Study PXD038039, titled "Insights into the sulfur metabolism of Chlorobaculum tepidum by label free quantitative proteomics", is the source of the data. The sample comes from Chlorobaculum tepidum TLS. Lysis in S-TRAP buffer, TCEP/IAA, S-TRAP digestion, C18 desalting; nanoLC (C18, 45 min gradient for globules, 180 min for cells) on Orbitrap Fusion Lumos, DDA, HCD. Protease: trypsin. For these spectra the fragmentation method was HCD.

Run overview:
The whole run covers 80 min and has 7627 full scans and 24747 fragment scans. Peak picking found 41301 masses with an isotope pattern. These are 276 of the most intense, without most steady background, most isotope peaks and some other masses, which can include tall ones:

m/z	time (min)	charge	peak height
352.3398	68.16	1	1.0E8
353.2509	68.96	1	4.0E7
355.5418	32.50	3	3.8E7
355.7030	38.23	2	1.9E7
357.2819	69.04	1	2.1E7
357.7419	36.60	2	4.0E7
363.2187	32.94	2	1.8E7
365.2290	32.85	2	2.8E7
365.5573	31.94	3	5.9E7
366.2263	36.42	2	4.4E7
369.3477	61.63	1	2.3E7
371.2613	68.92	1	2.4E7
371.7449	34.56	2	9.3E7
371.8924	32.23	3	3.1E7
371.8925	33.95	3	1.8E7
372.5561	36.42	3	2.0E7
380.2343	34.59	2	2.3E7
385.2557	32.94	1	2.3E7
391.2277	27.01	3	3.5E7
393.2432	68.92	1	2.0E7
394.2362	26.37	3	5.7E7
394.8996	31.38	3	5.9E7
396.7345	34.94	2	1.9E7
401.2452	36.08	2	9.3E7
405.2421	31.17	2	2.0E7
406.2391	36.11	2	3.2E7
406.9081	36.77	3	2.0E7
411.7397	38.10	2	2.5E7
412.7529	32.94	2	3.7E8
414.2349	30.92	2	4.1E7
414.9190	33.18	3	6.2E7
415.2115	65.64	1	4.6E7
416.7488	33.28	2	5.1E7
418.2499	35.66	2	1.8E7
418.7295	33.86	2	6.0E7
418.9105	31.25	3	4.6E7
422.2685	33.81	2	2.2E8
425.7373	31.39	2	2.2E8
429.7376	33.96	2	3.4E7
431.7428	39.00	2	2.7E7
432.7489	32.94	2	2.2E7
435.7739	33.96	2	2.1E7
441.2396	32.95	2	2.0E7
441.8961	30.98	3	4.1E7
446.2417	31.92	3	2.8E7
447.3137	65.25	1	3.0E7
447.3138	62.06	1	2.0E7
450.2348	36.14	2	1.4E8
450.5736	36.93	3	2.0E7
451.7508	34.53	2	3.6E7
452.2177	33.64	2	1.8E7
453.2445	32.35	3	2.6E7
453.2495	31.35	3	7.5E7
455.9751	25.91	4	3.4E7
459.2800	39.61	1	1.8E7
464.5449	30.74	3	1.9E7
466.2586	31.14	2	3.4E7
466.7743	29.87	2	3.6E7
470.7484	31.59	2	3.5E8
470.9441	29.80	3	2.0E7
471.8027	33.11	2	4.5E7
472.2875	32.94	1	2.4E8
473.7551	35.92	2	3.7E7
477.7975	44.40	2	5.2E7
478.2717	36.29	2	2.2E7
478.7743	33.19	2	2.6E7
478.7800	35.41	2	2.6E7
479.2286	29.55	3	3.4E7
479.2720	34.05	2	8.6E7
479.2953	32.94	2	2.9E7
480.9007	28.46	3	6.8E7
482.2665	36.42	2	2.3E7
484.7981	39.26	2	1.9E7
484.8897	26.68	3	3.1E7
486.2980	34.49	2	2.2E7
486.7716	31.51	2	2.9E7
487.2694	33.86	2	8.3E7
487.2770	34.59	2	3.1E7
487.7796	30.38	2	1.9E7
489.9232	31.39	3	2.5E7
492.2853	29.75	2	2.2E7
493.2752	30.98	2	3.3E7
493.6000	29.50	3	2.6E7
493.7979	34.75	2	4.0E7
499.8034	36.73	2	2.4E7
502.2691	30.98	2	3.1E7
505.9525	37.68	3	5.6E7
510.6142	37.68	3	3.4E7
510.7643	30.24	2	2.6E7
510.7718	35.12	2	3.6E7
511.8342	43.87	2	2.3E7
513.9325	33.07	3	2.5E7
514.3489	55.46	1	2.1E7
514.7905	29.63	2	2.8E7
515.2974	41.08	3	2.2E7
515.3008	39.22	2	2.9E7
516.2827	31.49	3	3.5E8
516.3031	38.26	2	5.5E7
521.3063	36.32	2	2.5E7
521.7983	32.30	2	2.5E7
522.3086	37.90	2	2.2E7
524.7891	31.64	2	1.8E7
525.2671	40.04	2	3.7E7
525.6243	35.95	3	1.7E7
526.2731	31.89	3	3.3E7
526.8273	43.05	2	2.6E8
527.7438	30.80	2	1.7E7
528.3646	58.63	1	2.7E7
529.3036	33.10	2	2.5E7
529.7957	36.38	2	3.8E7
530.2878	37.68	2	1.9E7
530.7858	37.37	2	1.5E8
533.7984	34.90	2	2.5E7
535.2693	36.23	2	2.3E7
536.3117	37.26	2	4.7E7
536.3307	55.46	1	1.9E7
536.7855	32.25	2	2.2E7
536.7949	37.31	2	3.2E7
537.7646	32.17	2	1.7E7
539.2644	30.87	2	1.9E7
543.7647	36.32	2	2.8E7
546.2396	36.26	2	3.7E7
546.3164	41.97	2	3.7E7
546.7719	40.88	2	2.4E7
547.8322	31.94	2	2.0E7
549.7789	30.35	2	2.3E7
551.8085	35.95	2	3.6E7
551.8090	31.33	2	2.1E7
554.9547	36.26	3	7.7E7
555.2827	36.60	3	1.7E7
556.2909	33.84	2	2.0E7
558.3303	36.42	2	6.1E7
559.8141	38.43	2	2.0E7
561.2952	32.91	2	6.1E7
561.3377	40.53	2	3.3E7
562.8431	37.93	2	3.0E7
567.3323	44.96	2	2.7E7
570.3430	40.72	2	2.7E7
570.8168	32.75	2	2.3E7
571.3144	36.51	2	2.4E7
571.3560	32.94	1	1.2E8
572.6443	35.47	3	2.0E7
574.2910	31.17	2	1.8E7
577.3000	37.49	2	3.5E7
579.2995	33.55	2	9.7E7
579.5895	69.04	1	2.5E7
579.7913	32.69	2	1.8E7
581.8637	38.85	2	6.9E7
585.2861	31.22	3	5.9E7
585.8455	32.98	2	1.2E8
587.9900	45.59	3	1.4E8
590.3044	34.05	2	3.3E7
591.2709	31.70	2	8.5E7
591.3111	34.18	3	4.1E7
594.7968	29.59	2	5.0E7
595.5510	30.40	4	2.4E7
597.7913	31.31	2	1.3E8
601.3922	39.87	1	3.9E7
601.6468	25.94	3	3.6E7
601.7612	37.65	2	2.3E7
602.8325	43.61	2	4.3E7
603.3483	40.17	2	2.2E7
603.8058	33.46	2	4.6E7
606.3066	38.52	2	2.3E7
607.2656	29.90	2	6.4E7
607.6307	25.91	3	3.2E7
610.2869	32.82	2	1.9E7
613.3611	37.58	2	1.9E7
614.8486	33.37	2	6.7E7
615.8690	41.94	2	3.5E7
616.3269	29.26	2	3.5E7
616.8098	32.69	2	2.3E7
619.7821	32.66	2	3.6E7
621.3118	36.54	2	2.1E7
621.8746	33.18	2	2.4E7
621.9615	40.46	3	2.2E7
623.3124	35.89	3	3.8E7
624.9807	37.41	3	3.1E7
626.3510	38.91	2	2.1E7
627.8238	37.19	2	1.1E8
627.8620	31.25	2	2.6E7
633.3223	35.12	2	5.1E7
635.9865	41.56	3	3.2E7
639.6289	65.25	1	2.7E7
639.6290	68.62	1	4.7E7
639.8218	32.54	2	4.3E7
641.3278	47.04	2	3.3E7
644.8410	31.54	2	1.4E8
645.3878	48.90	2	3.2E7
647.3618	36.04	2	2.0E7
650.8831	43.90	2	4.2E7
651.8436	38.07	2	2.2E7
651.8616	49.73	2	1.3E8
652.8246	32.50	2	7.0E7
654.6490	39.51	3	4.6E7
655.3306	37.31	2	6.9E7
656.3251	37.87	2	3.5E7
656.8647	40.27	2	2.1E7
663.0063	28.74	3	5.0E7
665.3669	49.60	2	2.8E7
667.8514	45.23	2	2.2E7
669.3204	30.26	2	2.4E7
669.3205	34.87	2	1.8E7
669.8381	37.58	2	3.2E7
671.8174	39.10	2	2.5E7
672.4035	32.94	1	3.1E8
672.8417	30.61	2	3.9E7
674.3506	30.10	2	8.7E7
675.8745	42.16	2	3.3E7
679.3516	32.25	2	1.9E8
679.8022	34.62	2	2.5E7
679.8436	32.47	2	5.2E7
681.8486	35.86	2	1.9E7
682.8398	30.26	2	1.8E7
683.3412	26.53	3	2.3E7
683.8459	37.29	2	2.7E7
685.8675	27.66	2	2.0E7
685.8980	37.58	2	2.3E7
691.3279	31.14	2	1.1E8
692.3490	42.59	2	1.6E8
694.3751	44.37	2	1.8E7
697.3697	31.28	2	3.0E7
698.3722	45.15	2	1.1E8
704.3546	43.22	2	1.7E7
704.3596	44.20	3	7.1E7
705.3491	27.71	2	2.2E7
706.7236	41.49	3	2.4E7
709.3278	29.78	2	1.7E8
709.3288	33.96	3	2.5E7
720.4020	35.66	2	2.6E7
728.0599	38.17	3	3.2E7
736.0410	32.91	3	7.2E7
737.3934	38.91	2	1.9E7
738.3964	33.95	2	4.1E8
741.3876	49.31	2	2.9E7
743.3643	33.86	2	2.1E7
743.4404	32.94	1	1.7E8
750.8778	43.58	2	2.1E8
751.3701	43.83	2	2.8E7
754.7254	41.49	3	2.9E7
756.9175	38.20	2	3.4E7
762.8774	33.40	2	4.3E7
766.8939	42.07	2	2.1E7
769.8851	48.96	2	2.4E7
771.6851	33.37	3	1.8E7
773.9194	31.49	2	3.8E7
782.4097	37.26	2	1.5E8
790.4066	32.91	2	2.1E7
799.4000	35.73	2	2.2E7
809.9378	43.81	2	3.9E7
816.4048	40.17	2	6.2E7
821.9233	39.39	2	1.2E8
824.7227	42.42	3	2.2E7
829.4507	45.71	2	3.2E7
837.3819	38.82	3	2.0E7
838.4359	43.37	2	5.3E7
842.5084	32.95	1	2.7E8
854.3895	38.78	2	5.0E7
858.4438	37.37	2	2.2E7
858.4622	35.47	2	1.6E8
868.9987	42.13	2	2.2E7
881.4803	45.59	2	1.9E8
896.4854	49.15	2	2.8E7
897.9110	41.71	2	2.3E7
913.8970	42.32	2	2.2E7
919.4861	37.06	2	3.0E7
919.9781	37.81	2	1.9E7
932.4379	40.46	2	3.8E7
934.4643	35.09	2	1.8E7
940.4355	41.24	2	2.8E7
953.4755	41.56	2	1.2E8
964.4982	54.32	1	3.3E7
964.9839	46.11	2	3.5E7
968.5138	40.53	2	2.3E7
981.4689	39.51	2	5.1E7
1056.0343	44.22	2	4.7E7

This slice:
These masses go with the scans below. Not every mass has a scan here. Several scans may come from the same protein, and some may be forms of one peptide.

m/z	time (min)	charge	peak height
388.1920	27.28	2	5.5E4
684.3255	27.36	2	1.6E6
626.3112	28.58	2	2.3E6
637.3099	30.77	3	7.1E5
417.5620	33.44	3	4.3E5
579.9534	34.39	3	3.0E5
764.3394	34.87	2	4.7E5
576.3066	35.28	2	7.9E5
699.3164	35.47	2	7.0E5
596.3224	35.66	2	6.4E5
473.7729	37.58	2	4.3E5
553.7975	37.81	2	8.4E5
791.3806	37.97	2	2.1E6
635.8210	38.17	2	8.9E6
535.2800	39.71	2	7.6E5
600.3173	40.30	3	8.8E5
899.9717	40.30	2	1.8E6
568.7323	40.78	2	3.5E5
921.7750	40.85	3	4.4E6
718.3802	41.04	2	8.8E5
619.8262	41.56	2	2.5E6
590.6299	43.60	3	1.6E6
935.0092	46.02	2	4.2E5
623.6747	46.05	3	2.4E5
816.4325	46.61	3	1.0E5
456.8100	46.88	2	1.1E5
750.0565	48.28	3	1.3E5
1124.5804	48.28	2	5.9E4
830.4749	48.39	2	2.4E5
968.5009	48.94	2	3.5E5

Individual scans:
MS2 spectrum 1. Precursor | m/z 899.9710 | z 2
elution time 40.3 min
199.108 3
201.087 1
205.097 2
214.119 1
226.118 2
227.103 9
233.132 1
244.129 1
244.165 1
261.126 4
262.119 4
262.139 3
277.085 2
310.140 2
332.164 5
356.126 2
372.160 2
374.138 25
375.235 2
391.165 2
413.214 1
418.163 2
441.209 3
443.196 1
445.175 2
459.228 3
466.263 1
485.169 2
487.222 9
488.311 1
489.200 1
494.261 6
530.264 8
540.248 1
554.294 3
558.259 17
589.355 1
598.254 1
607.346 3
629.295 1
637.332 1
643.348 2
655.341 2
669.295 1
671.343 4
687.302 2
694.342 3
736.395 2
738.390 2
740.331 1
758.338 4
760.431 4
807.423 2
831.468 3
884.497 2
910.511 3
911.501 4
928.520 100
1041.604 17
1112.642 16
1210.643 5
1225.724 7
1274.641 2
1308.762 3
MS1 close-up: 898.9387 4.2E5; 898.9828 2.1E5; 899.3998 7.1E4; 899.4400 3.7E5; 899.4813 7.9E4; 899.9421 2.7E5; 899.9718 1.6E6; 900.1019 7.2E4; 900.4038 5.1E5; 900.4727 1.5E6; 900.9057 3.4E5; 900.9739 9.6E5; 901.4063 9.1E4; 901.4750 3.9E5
Peak annotations:
  199.108 internal EP-CO
  201.087 b2
  226.118 internal PAG
  227.103 internal EP
  233.132 internal M[Oxidation]L-CO
  261.126 internal M[Oxidation]L
  277.085 internal EM[Oxidation]
  332.164 internal M[Oxidation]LA
  356.126 internal PEM[Oxidation]-H2O
  374.138 internal PEM[Oxidation]
  375.235 y3
  441.209 internal PAGSGA
  487.222 internal PEM[Oxidation]L
  558.259 internal PEM[Oxidation]LA
  669.295 b6-H2O
  671.343 internal PEM[Oxidation]LAI
  687.302 b6
  694.342 b7-CH4SO
  740.331 b7-H2O
  758.338 b7
  760.431 y8
  807.423 b8-CH4SO
  831.468 y9
  910.511 y10-H2O
  911.501 y10-NH3
  928.520 y10
  1041.604 y11
  1112.642 y12
  1225.724 y13
  1308.762 y14-CH4SO
Leading candidate: AEPEM[Oxidation]LAIPAGSGAITVR (high, 90%); AEP[Oxidation]EMLAIPAGSGAITVR (very low, 5%)
Localization is not certain.
Protein: DUF2141 domain-containing protein (CT1335, Q8KCS8)

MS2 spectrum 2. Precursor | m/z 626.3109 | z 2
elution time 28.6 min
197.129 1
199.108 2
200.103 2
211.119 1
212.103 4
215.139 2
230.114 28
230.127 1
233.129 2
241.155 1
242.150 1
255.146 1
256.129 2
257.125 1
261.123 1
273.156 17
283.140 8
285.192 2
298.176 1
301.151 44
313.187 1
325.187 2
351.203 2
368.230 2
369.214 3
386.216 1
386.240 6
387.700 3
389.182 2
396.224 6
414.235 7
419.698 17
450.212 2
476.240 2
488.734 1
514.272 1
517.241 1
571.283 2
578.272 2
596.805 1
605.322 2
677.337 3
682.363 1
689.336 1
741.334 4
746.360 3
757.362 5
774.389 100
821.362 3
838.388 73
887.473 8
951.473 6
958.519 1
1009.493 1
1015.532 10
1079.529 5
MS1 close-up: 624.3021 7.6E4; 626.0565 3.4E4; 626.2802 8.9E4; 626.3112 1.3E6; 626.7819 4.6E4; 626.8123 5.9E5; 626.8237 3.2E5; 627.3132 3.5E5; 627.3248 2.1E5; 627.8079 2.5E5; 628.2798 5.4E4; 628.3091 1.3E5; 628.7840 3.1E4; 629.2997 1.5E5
Peak annotations:
  200.103 internal AGA
  212.103 b3-H2O
  230.114 b3
  233.129 internal PY-CO
  242.150 internal GAI
  257.125 internal QQ
  261.123 internal PY
  273.156 a4
  283.140 b4-H2O
  301.151 b4
  313.187 internal AGAI
  386.216 y3-CH4SO
  386.240 a5
  387.700 y6-CH4SO++
  389.182 internal PYQ
  396.224 b5-H2O
  414.235 b5
  419.698 y6++
  450.212 y3
  476.240 y7++
  514.272 y4-CH4SO
  517.241 internal PYQQ
  578.272 y4
  677.337 y5-CH4SO
  741.334 y5
  774.389 y6-CH4SO
  821.362 y6-NH3
  838.388 y6
  887.473 y7-CH4SO
  951.473 y7
  1015.532 y9-CH4SO
  1079.529 y9
Leading candidate: TAGAIPYQQM[Oxidation]R (very high, 99%)
Protein: Thioredoxin 1 (trx1, Q8KEA4)

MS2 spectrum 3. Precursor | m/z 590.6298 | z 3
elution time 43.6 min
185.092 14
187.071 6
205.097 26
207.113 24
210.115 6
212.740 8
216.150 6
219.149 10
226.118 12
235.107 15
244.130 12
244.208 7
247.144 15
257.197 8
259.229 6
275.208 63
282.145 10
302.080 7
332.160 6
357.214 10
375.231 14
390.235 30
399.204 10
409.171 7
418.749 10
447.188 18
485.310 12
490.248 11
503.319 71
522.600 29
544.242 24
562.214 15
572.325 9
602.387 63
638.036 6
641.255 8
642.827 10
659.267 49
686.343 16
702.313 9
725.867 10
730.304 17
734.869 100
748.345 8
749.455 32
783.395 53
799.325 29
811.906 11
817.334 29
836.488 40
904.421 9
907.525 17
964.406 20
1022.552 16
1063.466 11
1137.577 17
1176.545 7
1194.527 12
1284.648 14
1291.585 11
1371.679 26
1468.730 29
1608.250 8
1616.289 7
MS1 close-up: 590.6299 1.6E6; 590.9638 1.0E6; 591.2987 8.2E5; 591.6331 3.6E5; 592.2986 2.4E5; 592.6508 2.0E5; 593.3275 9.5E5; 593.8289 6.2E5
Peak annotations:
  185.092 internal PS
  187.071 internal DA
  205.097 b2
  207.113 internal SF-CO
  219.149 internal FV-CO
  235.107 internal SF
  244.130 internal DK
  247.144 internal FV
  257.197 y2-H2O
  275.208 y2
  282.145 internal PPS
  332.160 internal PSF
  357.214 internal LDK
  375.231 y6++
  390.235 y3
  399.204 b4
  418.749 y7++
  447.188 internal PSFD
  485.310 y4-H2O
  490.248 y13+++
  503.319 y4
  522.600 y14+++
  544.242 internal PPSFD
  562.214 internal PSFDD
  602.387 y5
  642.827 y11++
  659.267 internal PPSFDD
  686.343 y12++
  725.867 y13-H2O++
  734.869 y13++
  749.455 y6
  783.395 y14++
  811.906 y15++
  836.488 y7
  907.525 y8
  1022.552 y9
  1137.577 y10
  1284.648 y11
  1371.679 y12
  1468.730 y13
Leading candidate: FGPPSFDDASFVLDKK (very high, 99%)
Protein: DUF2141 domain-containing protein (CT1335, Q8KCS8)

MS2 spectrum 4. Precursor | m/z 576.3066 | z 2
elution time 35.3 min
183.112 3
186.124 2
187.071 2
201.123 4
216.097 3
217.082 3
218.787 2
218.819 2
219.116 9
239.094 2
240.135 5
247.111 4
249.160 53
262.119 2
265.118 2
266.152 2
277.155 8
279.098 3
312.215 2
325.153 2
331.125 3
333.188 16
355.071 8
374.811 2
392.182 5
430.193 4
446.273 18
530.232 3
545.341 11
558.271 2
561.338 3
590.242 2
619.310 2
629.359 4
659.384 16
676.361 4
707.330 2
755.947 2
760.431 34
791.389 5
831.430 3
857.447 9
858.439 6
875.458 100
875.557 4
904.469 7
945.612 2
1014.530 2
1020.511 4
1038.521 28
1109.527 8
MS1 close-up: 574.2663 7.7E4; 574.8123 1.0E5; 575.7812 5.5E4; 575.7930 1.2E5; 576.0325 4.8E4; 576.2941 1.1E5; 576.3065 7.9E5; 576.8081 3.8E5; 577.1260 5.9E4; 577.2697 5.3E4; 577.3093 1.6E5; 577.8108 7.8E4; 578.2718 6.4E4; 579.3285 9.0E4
Peak annotations:
  216.097 internal TN
  217.082 internal DT
  249.160 a2
  277.155 b2
  279.098 internal YD
  331.125 internal DTN
  333.188 y3
  392.182 b3
  430.193 internal DTNV
  446.273 y4
  545.341 y5
  590.242 b5-NH3
  659.384 y6
  760.431 y7
  857.447 y8-H2O
  858.439 b8-H2O
  875.458 y8
  1020.511 y9-H2O
  1038.521 y9
Leading candidate: LYDTNVLGTR (very high, 99%)
Protein: Dihydroflavonol 4-reductase family (CT1931, Q8KB60)
Likely interfering peptide: M[Oxidation]VLDDSLVSR [z=2] - b2 247.111, y5 561.338, y6 676.361, y7 791.389, y8 904.469

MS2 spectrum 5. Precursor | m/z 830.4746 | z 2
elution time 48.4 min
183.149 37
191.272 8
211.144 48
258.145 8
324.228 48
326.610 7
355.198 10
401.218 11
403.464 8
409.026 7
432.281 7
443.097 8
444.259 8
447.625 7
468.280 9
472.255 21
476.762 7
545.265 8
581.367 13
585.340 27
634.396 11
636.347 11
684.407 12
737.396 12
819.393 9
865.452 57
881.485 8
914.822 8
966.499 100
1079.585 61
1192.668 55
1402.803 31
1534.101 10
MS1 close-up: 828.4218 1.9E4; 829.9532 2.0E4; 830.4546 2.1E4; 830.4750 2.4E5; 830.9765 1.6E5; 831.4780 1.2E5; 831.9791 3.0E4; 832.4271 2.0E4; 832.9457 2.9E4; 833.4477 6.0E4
Peak annotations:
  183.149 internal IP-CO
  211.144 internal IP
  258.145 b3
  324.228 internal IPI
  355.198 b4
  468.280 b5
  581.367 b6
  636.347 y6
  737.396 y7
  865.452 y9
  966.499 y10
  1079.585 y11
  1192.668 y12
  1402.803 y14
Leading candidate: SGIPILITGATGYIGAR (very high, 99%)
Protein: Dihydroflavonol 4-reductase family (CT1931, Q8KB60)

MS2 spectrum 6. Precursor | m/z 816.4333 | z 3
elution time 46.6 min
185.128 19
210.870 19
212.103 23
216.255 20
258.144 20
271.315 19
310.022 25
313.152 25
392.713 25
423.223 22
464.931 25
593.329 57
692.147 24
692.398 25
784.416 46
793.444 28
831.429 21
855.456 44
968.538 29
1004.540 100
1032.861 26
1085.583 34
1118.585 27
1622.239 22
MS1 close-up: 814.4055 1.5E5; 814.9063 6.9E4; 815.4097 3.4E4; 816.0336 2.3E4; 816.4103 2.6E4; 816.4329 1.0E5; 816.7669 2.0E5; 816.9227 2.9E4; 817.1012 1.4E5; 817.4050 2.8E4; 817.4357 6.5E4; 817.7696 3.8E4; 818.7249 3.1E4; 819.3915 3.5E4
Peak annotations:
  185.128 internal AL
  212.103 internal NP
  258.144 y2-H2O
  313.152 internal TNP
  392.713 b8++
  423.223 y3
  593.329 y5
  692.398 y6
  784.416 b8
  793.444 y7
  855.456 b9
  968.538 b10
  1004.540 y9
  1118.585 y10
Leading candidate: AKLDGEVAALM[Oxidation]LTNPNTVGIFEK (high, 90%)
Protein: Probable glycine dehydrogenase (decarboxylating) subunit 2 (gcvPB, Q8KAN3)

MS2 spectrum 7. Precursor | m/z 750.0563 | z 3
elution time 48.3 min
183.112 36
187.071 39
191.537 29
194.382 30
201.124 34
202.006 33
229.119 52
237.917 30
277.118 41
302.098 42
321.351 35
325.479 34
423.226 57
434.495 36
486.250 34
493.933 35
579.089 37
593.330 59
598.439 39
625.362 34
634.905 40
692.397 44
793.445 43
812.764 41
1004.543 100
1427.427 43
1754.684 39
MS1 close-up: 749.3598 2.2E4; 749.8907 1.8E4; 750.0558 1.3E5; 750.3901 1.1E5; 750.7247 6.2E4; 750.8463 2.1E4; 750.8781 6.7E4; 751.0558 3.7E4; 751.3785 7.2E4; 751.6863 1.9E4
Compared with scan 6, this peptide measures about 199.13 Da lighter. Shared peaks include that scan's y3, y5, y6, y7 and y9.
Peak annotations:
  201.124 a2
  229.119 b2
  302.098 internal DGE
  423.226 y3
  593.330 y5
  692.397 y6
  793.445 y7
  1004.543 y9
Leading candidate: LDGEVAALM[Oxidation]LTNPNTVGIFEK (high, 90%)
Protein: Probable glycine dehydrogenase (decarboxylating) subunit 2 (gcvPB, Q8KAN3)

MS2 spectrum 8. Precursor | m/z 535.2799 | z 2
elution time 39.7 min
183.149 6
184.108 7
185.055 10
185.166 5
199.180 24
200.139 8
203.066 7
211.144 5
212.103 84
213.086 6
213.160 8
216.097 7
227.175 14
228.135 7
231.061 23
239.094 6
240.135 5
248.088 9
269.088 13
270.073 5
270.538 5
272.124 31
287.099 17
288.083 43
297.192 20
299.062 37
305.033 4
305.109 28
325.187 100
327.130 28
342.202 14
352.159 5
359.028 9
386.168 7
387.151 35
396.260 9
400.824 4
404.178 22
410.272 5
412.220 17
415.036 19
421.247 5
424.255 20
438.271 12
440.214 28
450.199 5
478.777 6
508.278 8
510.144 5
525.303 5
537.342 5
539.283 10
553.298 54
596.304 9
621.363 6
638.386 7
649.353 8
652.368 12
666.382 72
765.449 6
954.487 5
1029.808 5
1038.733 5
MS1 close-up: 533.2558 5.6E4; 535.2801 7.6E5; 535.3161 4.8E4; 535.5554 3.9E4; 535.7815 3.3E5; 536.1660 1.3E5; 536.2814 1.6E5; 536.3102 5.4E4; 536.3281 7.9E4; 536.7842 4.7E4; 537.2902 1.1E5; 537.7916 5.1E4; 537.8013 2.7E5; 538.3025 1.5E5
Peak annotations:
  200.139 a2
  228.135 b2
  297.192 a3
  325.187 b3
  342.202 internal VEI
  386.168 y4-H2O
  387.151 y4-NH3
  396.260 a4
  404.178 y4
  424.255 b4
  525.303 a5
  553.298 b5
  638.386 a6
  649.353 b6-NH3
  666.382 b6
Leading candidate: NLPVEIAQAD (very high, 98%)
Protein: Dihydroflavonol 4-reductase family (CT1931, Q8KB60)

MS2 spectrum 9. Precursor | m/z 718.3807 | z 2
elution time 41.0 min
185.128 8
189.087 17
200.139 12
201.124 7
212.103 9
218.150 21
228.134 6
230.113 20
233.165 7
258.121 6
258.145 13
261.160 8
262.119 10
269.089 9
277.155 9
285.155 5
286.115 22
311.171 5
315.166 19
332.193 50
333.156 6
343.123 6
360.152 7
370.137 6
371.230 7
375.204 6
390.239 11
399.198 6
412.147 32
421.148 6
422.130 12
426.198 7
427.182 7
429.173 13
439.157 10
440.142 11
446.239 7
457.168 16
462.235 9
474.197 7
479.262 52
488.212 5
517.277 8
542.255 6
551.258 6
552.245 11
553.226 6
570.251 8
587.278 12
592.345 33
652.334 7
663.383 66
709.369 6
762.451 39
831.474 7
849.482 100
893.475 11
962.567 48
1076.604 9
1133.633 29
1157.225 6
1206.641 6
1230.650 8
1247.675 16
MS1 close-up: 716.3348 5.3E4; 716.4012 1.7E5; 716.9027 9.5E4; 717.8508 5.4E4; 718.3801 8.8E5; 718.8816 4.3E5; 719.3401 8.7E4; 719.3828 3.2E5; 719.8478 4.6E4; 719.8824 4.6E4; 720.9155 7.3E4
Peak annotations:
  185.128 internal AL
  189.087 b2
  200.139 y2-H2O
  201.124 y2-NH3
  218.150 y2
  228.134 internal NL
  233.165 internal LF-CO
  258.145 internal SVA
  261.160 internal LF
  262.119 internal FN
  285.155 internal GNL
  286.115 internal NGN
  315.166 y3-NH3
  332.193 y3
  333.156 internal FNA
  343.123 b4-NH3
  360.152 b4
  371.230 internal LSVA
  375.204 internal LFN
  399.198 internal NGNL
  446.239 internal ALFN
  457.168 b5-NH3
  462.235 y4-NH3
  474.197 b5
  479.262 y4
  570.251 b6-NH3
  587.278 b6
  592.345 y5
  663.383 y6
  709.369 prec-H2O++
  762.451 y7
  831.474 y8-H2O
  849.482 y8
  962.567 y9
  1076.604 y10
  1133.633 y11
  1230.650 y12-NH3
  1247.675 y12
Leading candidate: STNGNLSVALFNAK (very high, 99%)
Protein: DUF2141 domain-containing protein (CT1335, Q8KCS8)

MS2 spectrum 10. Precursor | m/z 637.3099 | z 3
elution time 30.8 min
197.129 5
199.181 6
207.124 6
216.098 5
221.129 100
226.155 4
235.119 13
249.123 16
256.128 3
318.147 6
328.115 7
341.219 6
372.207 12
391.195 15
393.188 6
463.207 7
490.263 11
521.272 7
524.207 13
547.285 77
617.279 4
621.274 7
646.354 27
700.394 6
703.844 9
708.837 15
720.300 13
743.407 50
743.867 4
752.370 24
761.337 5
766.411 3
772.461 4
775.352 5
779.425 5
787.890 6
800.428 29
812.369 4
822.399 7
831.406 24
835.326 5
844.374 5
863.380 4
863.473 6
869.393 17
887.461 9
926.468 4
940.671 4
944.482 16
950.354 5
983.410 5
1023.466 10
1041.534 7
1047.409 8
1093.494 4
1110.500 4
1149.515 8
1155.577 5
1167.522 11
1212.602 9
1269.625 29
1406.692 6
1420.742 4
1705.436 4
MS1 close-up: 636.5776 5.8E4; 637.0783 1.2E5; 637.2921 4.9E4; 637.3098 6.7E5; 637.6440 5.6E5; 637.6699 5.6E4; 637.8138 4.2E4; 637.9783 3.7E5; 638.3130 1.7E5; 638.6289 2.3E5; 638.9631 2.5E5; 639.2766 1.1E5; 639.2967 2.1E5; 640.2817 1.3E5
Peak annotations:
  197.129 internal PV
  207.124 internal PH-CO
  221.129 a2
  235.119 internal PH
  249.123 b2
  256.128 internal SAP
  318.147 b3-H2O
  372.207 y7++
  391.195 y3
  393.188 internal SAPH
  463.207 internal PHGGGG
  490.263 y4
  521.272 y11++
  547.285 y5
  646.354 y6
  703.844 y16++
  743.407 y7
  752.370 y17++
  787.890 y18++
  800.428 y8
  812.369 b9
  822.399 y19-H2O++
  831.406 y19++
  869.393 b10
  887.461 y9
  926.468 y10-H2O
  944.482 y10
  1023.466 b12
  1041.534 y11
  1110.500 b13
  1149.515 b14-H2O
  1155.577 y13
  1167.522 b14
  1212.602 y14
  1269.625 y15
  1406.692 y16
Leading candidate: TFSAPHGGGGPGSGPVGVSER (very high, 99%)
Protein: Probable glycine dehydrogenase (decarboxylating) subunit 2 (gcvPB, Q8KAN3)

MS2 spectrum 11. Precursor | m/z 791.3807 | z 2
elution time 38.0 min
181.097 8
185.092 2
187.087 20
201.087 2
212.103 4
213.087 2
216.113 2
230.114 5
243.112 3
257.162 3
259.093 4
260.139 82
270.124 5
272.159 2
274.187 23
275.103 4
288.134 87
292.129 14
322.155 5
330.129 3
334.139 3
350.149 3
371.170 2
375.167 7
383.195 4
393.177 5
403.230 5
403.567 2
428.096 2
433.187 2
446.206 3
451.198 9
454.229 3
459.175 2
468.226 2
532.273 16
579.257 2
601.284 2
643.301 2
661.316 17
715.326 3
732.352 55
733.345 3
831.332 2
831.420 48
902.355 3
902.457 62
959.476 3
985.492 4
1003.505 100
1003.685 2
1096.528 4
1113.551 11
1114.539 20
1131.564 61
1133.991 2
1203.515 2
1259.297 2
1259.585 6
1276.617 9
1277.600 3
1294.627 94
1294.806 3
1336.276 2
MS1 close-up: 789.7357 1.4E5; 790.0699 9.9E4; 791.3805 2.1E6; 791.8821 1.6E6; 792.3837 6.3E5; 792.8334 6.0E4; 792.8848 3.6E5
Peak annotations:
  201.087 internal AE
  212.103 internal QT-H2O
  230.114 internal QT
  257.162 y2-NH3
  259.093 internal EE
  260.139 a2
  270.124 b2-H2O
  272.159 internal TAV
  274.187 y2
  288.134 b2
  292.129 internal YQ
  322.155 internal WY-CO
  330.129 internal AEE
  350.149 internal WY
  375.167 internal YQT-H2O
  393.177 internal YQT
  403.230 y3
  433.187 b3-H2O
  451.198 b3
  459.175 internal AEEE
  532.273 y4
  579.257 b4
  643.301 y5-H2O
  661.316 y5
  715.326 y6-NH3
  732.352 y6
  831.420 y7
  902.457 y8
  985.492 y9-H2O
  1003.505 y9
  1113.551 y10-H2O
  1114.539 y10-NH3
  1131.564 y10
  1276.617 y11-H2O
  1277.600 y11-NH3
  1294.627 y11
Leading candidate: TWYQTAVAEEEVR (very high, 99%)
Protein: N-acetylmuramoyl-L-alanine amidase (CT1225, Q8KD30)

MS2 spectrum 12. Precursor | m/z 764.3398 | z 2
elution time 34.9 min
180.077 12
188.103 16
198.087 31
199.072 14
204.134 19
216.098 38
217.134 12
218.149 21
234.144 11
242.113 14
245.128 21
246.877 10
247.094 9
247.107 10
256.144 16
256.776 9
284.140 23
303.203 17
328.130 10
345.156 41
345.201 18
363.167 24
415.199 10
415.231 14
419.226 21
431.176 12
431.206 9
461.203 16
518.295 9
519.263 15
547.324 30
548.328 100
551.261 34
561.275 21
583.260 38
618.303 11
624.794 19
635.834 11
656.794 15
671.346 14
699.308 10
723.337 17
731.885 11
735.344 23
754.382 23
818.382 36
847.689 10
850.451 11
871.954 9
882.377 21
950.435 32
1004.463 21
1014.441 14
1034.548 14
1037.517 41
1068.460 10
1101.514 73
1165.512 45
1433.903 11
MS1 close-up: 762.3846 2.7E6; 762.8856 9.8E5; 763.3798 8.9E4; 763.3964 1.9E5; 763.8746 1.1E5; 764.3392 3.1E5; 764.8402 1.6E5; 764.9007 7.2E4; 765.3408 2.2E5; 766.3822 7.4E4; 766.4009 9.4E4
Peak annotations:
  188.103 a2
  198.087 b2-H2O
  199.072 b2-NH3
  216.098 b2
  218.149 y2
  345.156 b3-H2O
  363.167 b3
  431.176 internal PWM[Oxidation]
  431.206 internal FPW
  551.261 y9-CH4SO++
  583.260 y9++
  624.794 y10-CH4SO++
  656.794 y10++
  671.346 y6-CH4SO
  735.344 y6
  818.382 y7-CH4SO
  882.377 y7
  1004.463 y8-CH4SO
  1068.460 y8
  1101.514 y9-CH4SO
  1165.512 y9
Leading candidate: QSFPWM[Oxidation]NQM[Oxidation]QAK (very high, 99%)
Protein: Thiol:disulfide interchange protein DsbE, putative (CT1072, Q8KDH8)

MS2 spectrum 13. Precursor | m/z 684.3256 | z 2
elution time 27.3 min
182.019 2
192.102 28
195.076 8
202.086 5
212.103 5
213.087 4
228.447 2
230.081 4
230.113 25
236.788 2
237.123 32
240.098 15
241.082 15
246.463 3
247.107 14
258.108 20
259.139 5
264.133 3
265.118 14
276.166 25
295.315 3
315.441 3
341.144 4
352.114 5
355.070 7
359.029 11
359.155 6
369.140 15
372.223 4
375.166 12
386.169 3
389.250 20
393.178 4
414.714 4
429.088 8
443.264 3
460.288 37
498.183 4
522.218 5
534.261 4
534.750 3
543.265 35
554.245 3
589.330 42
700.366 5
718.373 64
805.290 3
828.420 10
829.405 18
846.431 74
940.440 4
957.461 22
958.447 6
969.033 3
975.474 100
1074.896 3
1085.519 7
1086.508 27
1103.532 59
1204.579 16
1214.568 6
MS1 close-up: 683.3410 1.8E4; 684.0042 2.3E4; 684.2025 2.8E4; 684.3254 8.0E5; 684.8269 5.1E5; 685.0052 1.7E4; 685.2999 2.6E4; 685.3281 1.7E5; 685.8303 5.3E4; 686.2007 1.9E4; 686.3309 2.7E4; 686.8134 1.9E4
Peak annotations:
  212.103 internal TQ-H2O
  230.113 internal TQ
  237.123 a2
  240.098 internal QE-H2O
  247.107 b2-H2O
  258.108 internal QE
  259.139 y2-NH3
  265.118 b2
  276.166 y2
  341.144 internal TQE-H2O
  359.155 internal TQE
  372.223 y3-NH3
  375.166 b3-H2O
  386.169 internal QEQ
  389.250 y3
  393.178 b3
  414.714 y7-H2O++
  443.264 y4-NH3
  460.288 y4
  522.218 b4
  543.265 y9-H2O++
  589.330 y5
  700.366 y6-H2O
  718.373 y6
  828.420 y7-H2O
  829.405 y7-NH3
  846.431 y7
  957.461 y8-H2O
  958.447 y8-NH3
  975.474 y8
  1085.519 y9-H2O
  1086.508 y9-NH3
  1103.532 y9
  1204.579 y10
Leading candidate: YTQEQEEALTR (very high, 99%)
Protein: N-acetylmuramoyl-L-alanine amidase (CT1225, Q8KD30)

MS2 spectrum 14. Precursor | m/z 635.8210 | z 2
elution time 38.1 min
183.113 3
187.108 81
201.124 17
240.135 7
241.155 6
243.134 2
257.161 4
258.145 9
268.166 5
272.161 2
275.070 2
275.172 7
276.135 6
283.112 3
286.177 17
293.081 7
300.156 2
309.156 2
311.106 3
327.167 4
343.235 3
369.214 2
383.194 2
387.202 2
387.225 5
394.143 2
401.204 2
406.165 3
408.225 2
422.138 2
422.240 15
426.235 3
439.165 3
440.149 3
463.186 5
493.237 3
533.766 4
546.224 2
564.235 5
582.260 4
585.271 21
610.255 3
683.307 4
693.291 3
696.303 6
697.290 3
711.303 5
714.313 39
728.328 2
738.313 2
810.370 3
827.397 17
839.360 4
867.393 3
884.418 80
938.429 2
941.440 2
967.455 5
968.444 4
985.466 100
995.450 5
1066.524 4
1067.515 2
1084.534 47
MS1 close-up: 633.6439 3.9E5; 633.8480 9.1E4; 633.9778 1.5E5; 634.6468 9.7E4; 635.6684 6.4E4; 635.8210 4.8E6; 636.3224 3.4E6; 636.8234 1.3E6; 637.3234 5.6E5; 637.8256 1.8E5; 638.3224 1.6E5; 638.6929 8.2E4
Peak annotations:
  183.113 internal VT-H2O
  187.108 b2
  201.124 internal VT
  243.134 internal IE
  257.161 y2-H2O
  258.145 y2-NH3
  268.166 b3-H2O
  272.161 internal TGI
  275.070 internal EM[Dioxidation]-H2O
  275.172 y2
  276.135 internal FQ
  283.112 internal M[Dioxidation]F-CO
  286.177 b3
  293.081 internal EM[Dioxidation]
  300.156 internal GIE
  311.106 internal M[Dioxidation]F
  369.214 b4-H2O
  387.225 b4
  401.204 internal TGIE
  406.165 internal IEM[Dioxidation]
  422.138 internal EM[Dioxidation]F-H2O
  422.240 y3
  426.235 b5-H2O
  439.165 internal M[Dioxidation]FQ
  440.149 internal EM[Dioxidation]F
  463.186 internal GIEM[Dioxidation]
  493.237 y8++
  533.766 y9-H2O++
  585.271 y4
  696.303 y5-H2O
  697.290 y5-NH3
  714.313 y5
  810.370 y6-NH3
  827.397 y6
  867.393 y7-NH3
  884.418 y7
  967.455 y8-H2O
  968.444 y8-NH3
  985.466 y8
  1066.524 y9-H2O
  1067.515 y9-NH3
  1084.534 y9
Leading candidate: SVVTGIEM[Dioxidation]FQK (high, 90%)
Protein: Elongation factor Tu (tuf, Q8KAH0)

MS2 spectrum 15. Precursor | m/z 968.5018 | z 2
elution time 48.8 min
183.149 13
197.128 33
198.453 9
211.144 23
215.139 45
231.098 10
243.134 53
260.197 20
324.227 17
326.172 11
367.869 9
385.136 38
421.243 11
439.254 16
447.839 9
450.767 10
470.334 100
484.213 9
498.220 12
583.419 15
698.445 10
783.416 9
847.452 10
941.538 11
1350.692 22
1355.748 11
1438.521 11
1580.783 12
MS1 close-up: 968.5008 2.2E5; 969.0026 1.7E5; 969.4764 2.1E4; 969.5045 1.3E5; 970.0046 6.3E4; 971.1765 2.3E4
Peak annotations:
  183.149 internal IP-CO
  211.144 internal IP
  215.139 a2
  231.098 internal TE
  243.134 b2
  260.197 y2
  324.227 internal IPI
  326.172 internal DIP
  439.254 b4-H2O
  470.334 y4
  583.419 y5
  698.445 y6
  1350.692 y12
  1580.783 y14
Leading candidate: ELLTEYGFP[Oxidation]GDDIPIIK (very low, 35%); another sequence or form (moderate, 65%)
Protein: Elongation factor Tu (tuf, Q8KAH0), if the peptide is right

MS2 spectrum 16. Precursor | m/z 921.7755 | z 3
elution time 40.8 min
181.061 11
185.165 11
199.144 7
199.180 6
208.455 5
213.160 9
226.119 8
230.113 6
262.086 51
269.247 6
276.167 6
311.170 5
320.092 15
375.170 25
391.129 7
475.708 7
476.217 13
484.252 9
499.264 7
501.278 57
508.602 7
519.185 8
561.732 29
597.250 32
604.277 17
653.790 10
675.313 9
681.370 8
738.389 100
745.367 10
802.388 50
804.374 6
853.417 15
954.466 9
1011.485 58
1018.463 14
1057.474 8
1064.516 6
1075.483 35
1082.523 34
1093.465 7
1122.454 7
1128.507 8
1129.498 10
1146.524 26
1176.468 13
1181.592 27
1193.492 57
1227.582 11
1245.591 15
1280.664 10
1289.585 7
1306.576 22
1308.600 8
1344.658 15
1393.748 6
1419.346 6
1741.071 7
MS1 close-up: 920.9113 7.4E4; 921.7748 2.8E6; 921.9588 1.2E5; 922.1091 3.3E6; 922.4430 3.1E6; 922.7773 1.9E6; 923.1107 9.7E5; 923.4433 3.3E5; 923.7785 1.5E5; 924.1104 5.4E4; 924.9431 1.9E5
Peak annotations:
  230.113 internal TGA
  276.167 y2
  484.252 y4-NH3
  501.278 y4
  681.370 y6-CH4SO
  738.389 y7-CH4SO
  745.367 y6
  802.388 y7
  853.417 y8-CH4SO
  954.466 y9-CH4SO
  1011.485 y10-CH4SO
  1018.463 y9
  1057.474 y10-H2O
  1075.483 y10
  1082.523 y11-CH4SO
  1122.454 b11
  1128.507 y11-H2O
  1129.498 y11-NH3
  1146.524 y11
  1176.468 b12-NH3
  1181.592 y12-CH4SO
  1193.492 b12
  1227.582 y12-H2O
  1245.591 y12
  1280.664 y13-CH4SO
  1306.576 b13
  1344.658 y13
  1393.748 y14-CH4SO
Leading candidate: NMITGAAQM[Dioxidation]DGAILVVAGTDGPM[Oxidation]PQTR (very low, 20%); NM[Dioxidation]ITGAAQMDGAILVVAGTDGPM[Oxidation]PQTR (very low, 10%); another sequence or form (moderate, 70%)
Localization is not certain.
Protein: Elongation factor Tu (tuf, Q8KAH0), if the peptide is right

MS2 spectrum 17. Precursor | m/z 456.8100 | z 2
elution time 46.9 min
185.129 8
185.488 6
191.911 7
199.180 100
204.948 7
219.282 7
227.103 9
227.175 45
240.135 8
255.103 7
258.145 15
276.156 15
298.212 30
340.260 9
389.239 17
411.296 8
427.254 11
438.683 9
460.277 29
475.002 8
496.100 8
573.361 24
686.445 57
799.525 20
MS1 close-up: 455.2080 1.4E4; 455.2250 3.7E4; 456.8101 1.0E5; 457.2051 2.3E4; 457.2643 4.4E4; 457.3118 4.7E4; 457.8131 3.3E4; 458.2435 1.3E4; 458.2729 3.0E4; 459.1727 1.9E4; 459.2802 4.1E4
Peak annotations:
  185.129 internal LA
  199.180 a2
  227.175 b2
  258.145 y2-H2O
  276.156 y2
  298.212 internal LLA
  340.260 b3
  389.239 y3
  411.296 internal LLLA
  427.254 internal LALE
  460.277 y4
  573.361 y5
  686.445 y6
  799.525 y7
Leading candidate: LLLLALEK (high, 90%); ILLIALEK (very low, 10%)
Leucine and isoleucine cannot be told apart here.
Protein: D-alanine--D-alanine ligase (ddl, Q8KCR8)

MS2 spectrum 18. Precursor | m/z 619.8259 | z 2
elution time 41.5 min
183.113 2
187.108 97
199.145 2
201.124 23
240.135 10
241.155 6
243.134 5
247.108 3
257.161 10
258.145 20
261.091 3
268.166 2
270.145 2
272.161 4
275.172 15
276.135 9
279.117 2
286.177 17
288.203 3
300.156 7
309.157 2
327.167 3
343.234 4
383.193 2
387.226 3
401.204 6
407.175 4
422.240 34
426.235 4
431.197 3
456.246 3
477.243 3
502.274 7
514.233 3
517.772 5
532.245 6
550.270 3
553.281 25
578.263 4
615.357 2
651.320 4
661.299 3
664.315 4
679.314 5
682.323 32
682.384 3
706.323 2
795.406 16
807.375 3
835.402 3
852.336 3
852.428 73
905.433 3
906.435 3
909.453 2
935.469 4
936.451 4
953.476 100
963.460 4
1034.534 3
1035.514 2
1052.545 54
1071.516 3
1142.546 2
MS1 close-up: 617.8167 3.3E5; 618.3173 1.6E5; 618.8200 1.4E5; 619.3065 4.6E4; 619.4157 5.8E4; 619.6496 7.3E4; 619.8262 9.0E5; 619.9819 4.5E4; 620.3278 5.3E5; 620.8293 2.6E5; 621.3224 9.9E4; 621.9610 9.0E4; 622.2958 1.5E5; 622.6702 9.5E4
Against scan 14, this peptide measures about 31.99 Da lighter. Shared peaks include scan 14's b2, b3, b4, y2 and y3. Moved by the same mass: that scan's y4 to 553.281, y5 to 682.323, y6 to 795.406, y7 to 852.428, y8 to 953.476.
Peak annotations:
  183.113 internal VT-H2O
  187.108 b2
  199.145 internal VV
  201.124 internal VT
  243.134 internal IE
  257.161 y2-H2O
  258.145 y2-NH3
  261.091 internal EM
  268.166 b3-H2O
  272.161 internal TGI
  275.172 y2
  276.135 internal FQ
  279.117 internal MF
  286.177 b3
  300.156 internal GIE
  387.226 b4
  401.204 internal TGIE
  407.175 internal MFQ
  422.240 y3
  426.235 b5-H2O
  431.197 internal GIEM
  477.243 y8++
  517.772 y9-H2O++
  553.281 y4
  664.315 y5-H2O
  682.323 y5
  795.406 y6
  835.402 y7-NH3
  852.428 y7
  935.469 y8-H2O
  936.451 y8-NH3
  953.476 y8
  1034.534 y9-H2O
  1035.514 y9-NH3
  1052.545 y9
Leading candidate: SVVTGIEMFQK (very high, 99%)
Protein: Elongation factor Tu (tuf, Q8KAH0)

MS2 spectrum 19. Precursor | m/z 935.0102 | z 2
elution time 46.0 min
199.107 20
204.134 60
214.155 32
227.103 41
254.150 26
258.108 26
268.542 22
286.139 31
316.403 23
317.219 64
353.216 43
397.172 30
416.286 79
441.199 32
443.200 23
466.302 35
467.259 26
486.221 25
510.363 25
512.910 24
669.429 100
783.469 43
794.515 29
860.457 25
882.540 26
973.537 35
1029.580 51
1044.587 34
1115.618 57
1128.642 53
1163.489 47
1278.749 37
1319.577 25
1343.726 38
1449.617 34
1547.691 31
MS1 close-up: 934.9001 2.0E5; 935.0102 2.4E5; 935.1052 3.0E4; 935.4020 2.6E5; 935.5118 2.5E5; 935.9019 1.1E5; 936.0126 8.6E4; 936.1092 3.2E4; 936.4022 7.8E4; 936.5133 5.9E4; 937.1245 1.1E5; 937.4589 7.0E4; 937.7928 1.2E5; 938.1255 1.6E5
Peak annotations:
  204.134 y2
  254.150 internal PGV
  258.108 internal AEG
  286.139 internal GLD
  317.219 y3
  353.216 internal PGVV
  416.286 y4
  466.302 internal PGVVI
  669.429 y7
  783.469 y8
  882.540 y9
  1029.580 y10
  1128.642 y11
  1278.749 y13-CH4SO
Leading candidate: GVAEGLDVVM[Oxidation]VNPGVVIGK (high, 90%)
Protein: Dihydroflavonol 4-reductase family (CT1931, Q8KB60)

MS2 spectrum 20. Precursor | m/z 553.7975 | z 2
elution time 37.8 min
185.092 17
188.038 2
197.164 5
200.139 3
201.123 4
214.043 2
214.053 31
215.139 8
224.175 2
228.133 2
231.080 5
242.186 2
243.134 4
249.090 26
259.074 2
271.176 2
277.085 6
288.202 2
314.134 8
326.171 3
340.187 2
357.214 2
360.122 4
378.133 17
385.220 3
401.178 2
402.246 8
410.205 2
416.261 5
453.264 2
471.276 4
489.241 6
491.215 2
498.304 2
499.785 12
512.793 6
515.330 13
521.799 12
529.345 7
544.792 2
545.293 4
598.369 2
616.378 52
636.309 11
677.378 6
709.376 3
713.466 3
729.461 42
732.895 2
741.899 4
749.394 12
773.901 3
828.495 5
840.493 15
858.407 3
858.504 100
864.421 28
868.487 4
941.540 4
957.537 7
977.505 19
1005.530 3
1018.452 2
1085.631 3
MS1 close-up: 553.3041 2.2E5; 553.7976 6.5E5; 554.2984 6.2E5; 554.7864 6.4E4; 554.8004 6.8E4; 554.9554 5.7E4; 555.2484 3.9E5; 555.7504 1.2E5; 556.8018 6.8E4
Peak annotations:
  185.092 b2-CH4SO
  200.139 internal IN-CO
  215.139 internal LT
  228.133 internal IN
  231.080 b2-H2O
  243.134 internal EL
  249.090 b2
  259.074 internal M[Oxidation]E-H2O
  271.176 y2-NH3
  277.085 internal M[Oxidation]E
  288.202 y2
  314.134 b3-CH4SO
  360.122 b3-H2O
  378.133 b3
  385.220 y3-NH3
  402.246 y3
  491.215 b4
  498.304 y4-NH3
  515.330 y4
  521.799 prec-CH4SO++
  544.792 prec-H2O++
  598.369 y5-H2O
  616.378 y5
  729.461 y6
  840.493 y7-H2O
  858.504 y7
  941.540 y8-CH4SO
  1005.530 y8
Leading candidate: TM[Oxidation]ELTINLR (very high, 99%)
Protein: DUF2141 domain-containing protein (CT1335, Q8KCS8)

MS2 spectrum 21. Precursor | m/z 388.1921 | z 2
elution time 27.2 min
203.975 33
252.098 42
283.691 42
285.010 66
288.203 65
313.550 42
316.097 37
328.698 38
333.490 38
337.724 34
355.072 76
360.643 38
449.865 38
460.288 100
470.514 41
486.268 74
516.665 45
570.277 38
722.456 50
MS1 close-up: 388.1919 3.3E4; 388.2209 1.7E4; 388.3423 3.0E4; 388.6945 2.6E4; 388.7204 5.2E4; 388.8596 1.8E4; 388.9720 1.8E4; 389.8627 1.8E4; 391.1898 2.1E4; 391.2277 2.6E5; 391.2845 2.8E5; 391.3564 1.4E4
Peak annotations:
  252.098 b3-CH4SO
  288.203 y2
  316.097 b3
  460.288 y4
Leading candidate: [Gln->pyro-Glu]-QGM[Oxidation]ATLR (high, 90%)
Protein: Elongation factor Tu (tuf, Q8KAH0)

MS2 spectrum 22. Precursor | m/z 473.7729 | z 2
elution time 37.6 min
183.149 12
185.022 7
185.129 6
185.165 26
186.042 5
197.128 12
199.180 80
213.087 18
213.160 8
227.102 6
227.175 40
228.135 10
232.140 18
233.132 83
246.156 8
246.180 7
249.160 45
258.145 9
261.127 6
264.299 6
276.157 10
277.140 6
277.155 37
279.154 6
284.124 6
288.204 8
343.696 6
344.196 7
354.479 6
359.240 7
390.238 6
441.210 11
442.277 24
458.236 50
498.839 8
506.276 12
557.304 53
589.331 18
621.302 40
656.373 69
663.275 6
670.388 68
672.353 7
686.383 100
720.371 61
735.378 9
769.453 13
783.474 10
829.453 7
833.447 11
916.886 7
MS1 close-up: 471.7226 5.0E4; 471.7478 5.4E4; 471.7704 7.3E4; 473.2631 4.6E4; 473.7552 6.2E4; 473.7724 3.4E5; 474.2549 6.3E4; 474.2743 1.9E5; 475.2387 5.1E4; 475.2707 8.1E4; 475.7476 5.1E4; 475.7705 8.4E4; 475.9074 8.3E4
Peak annotations:
  199.180 a2
  227.175 b2
  246.156 y2
  359.240 y3
  442.277 y4-CH4SO
  506.276 y4
  621.302 y5
  656.373 y6-CH4SO
  720.371 y6
  769.453 y7-CH4SO
  833.447 y7
Leading candidate: LLVDM[Oxidation]IAR (very high, 98%)
Protein: Dihydroflavonol 4-reductase family (CT1931, Q8KB60)
Likely interfering peptide: YLLVPEGR [z=2] - y2 232.140, b2 277.155, b3 390.238, y4 458.236, y5 557.304, y6 670.388, y7 783.474

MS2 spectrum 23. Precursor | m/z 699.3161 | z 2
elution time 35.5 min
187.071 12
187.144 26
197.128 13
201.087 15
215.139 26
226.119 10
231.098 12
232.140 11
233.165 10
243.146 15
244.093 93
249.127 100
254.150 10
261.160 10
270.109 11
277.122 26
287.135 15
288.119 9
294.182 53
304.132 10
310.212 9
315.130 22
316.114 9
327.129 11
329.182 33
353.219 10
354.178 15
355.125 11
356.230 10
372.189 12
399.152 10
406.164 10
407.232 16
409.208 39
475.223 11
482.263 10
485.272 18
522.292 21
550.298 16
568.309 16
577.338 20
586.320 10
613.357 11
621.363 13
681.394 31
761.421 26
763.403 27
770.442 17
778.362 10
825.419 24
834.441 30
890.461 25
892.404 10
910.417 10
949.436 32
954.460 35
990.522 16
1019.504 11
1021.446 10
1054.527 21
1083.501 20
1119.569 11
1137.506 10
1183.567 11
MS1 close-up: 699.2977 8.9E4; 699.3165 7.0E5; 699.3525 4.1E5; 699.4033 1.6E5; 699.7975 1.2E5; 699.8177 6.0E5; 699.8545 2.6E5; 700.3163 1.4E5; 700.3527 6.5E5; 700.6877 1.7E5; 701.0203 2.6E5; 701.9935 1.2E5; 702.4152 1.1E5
Peak annotations:
  244.093 b3
  287.135 a4
  294.182 y2
  304.132 internal GM[Oxidation]V
  315.130 b4
  316.114 internal DAE
  409.208 y3
  475.223 internal M[Oxidation]VID
  522.292 y4
  621.363 y5
  761.421 y7-CH4SO
  825.419 y7
  890.461 y8-CH4SO
  954.460 y8
  1019.504 y9-CH4SO
  1083.501 y9
  1137.506 y10-NH3
Leading candidate: AGDAEEGM[Oxidation]VIDFK (very high, 99%)
Protein: 6-carboxy-5,6,7,8-tetrahydropterin synthase (CT1437, Q8KCI4)

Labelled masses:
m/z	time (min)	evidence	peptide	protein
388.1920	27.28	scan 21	[Gln->pyro-Glu]-QGM[Oxidation]ATLR	tuf
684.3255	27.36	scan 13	YTQEQEEALTR	N-acetylmuramoyl-L-alanine amidase (Q8KD30)
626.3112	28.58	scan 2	TAGAIPYQQM[Oxidation]R	trx1
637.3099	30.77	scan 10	TFSAPHGGGGPGSGPVGVSER	gcvPB
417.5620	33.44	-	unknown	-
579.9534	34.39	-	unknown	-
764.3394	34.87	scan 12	QSFPWM[Oxidation]NQM[Oxidation]QAK	Thiol:disulfide interchange protein DsbE, putative (Q8KDH8)
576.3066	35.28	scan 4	LYDTNVLGTR	Dihydroflavonol 4-reductase family (Q8KB60)
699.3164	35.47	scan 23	AGDAEEGM[Oxidation]VIDFK	6-carboxy-5,6,7,8-tetrahydropterin synthase (Q8KCI4)
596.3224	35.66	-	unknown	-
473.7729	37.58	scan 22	LLVDM[Oxidation]IAR	Dihydroflavonol 4-reductase family (Q8KB60)
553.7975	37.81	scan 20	TM[Oxidation]ELTINLR	DUF2141 domain-containing protein (Q8KCS8)
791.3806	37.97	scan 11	TWYQTAVAEEEVR	N-acetylmuramoyl-L-alanine amidase (Q8KD30)
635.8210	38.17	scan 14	SVVTGIEM[Dioxidation]FQK	tuf
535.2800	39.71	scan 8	NLPVEIAQAD	Dihydroflavonol 4-reductase family (Q8KB60)
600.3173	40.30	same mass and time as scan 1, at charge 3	AEPEM[Oxidation]LAIPAGSGAITVR (site uncertain)	DUF2141 domain-containing protein (Q8KCS8)
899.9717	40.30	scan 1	AEPEM[Oxidation]LAIPAGSGAITVR (site uncertain)	DUF2141 domain-containing protein (Q8KCS8)
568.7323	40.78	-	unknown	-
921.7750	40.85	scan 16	NMITGAAQM[Dioxidation]DGAILVVAGTDGPM[Oxidation]PQTR (only a guess)	tuf, if the peptide is right
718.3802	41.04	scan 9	STNGNLSVALFNAK	DUF2141 domain-containing protein (Q8KCS8)
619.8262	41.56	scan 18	SVVTGIEMFQK	tuf
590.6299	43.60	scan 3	FGPPSFDDASFVLDKK	DUF2141 domain-containing protein (Q8KCS8)
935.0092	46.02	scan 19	GVAEGLDVVM[Oxidation]VNPGVVIGK	Dihydroflavonol 4-reductase family (Q8KB60)
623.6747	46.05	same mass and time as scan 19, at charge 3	GVAEGLDVVM[Oxidation]VNPGVVIGK	Dihydroflavonol 4-reductase family (Q8KB60)
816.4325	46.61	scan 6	AKLDGEVAALM[Oxidation]LTNPNTVGIFEK	gcvPB
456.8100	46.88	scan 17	LLLLALEK	ddl
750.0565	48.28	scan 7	LDGEVAALM[Oxidation]LTNPNTVGIFEK	gcvPB
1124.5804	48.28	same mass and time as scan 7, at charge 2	LDGEVAALM[Oxidation]LTNPNTVGIFEK	gcvPB
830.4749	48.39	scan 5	SGIPILITGATGYIGAR	Dihydroflavonol 4-reductase family (Q8KB60)
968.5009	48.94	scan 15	ELLTEYGFP[Oxidation]GDDIPIIK (only a guess)	tuf, if the peptide is right

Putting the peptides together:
- Scans 1, 3, 9 and 20: 4 peptides of DUF2141 domain-containing protein (CT1335, Q8KCS8). These scans cover residues 32-49, 55-68 and 139-163 of its 165 residues.
- Scans 4, 5, 8, 19 and 22: 5 peptides of Dihydroflavonol 4-reductase family (CT1931, Q8KB60). These scans cover residues 2-26, 48-57, 91-100 and 164-182 of its 333 residues.
- Scans 6, 7 and 10: 3 peptides of Probable glycine dehydrogenase (decarboxylating) subunit 2 (gcvPB, Q8KAN3). These scans cover residues 201-223 and 270-290 of its 486 residues.
- Scans 11 and 13: 2 peptides of N-acetylmuramoyl-L-alanine amidase (CT1225, Q8KD30). These scans cover residues 167-179 and 196-206 of its 258 residues.
- Scans 14, 18 and 21: 2 peptides of Elongation factor Tu (tuf, Q8KAH0). These scans cover residues 39-45 and 253-263 of its 393 residues. Scans 15 and 16 may belong here too.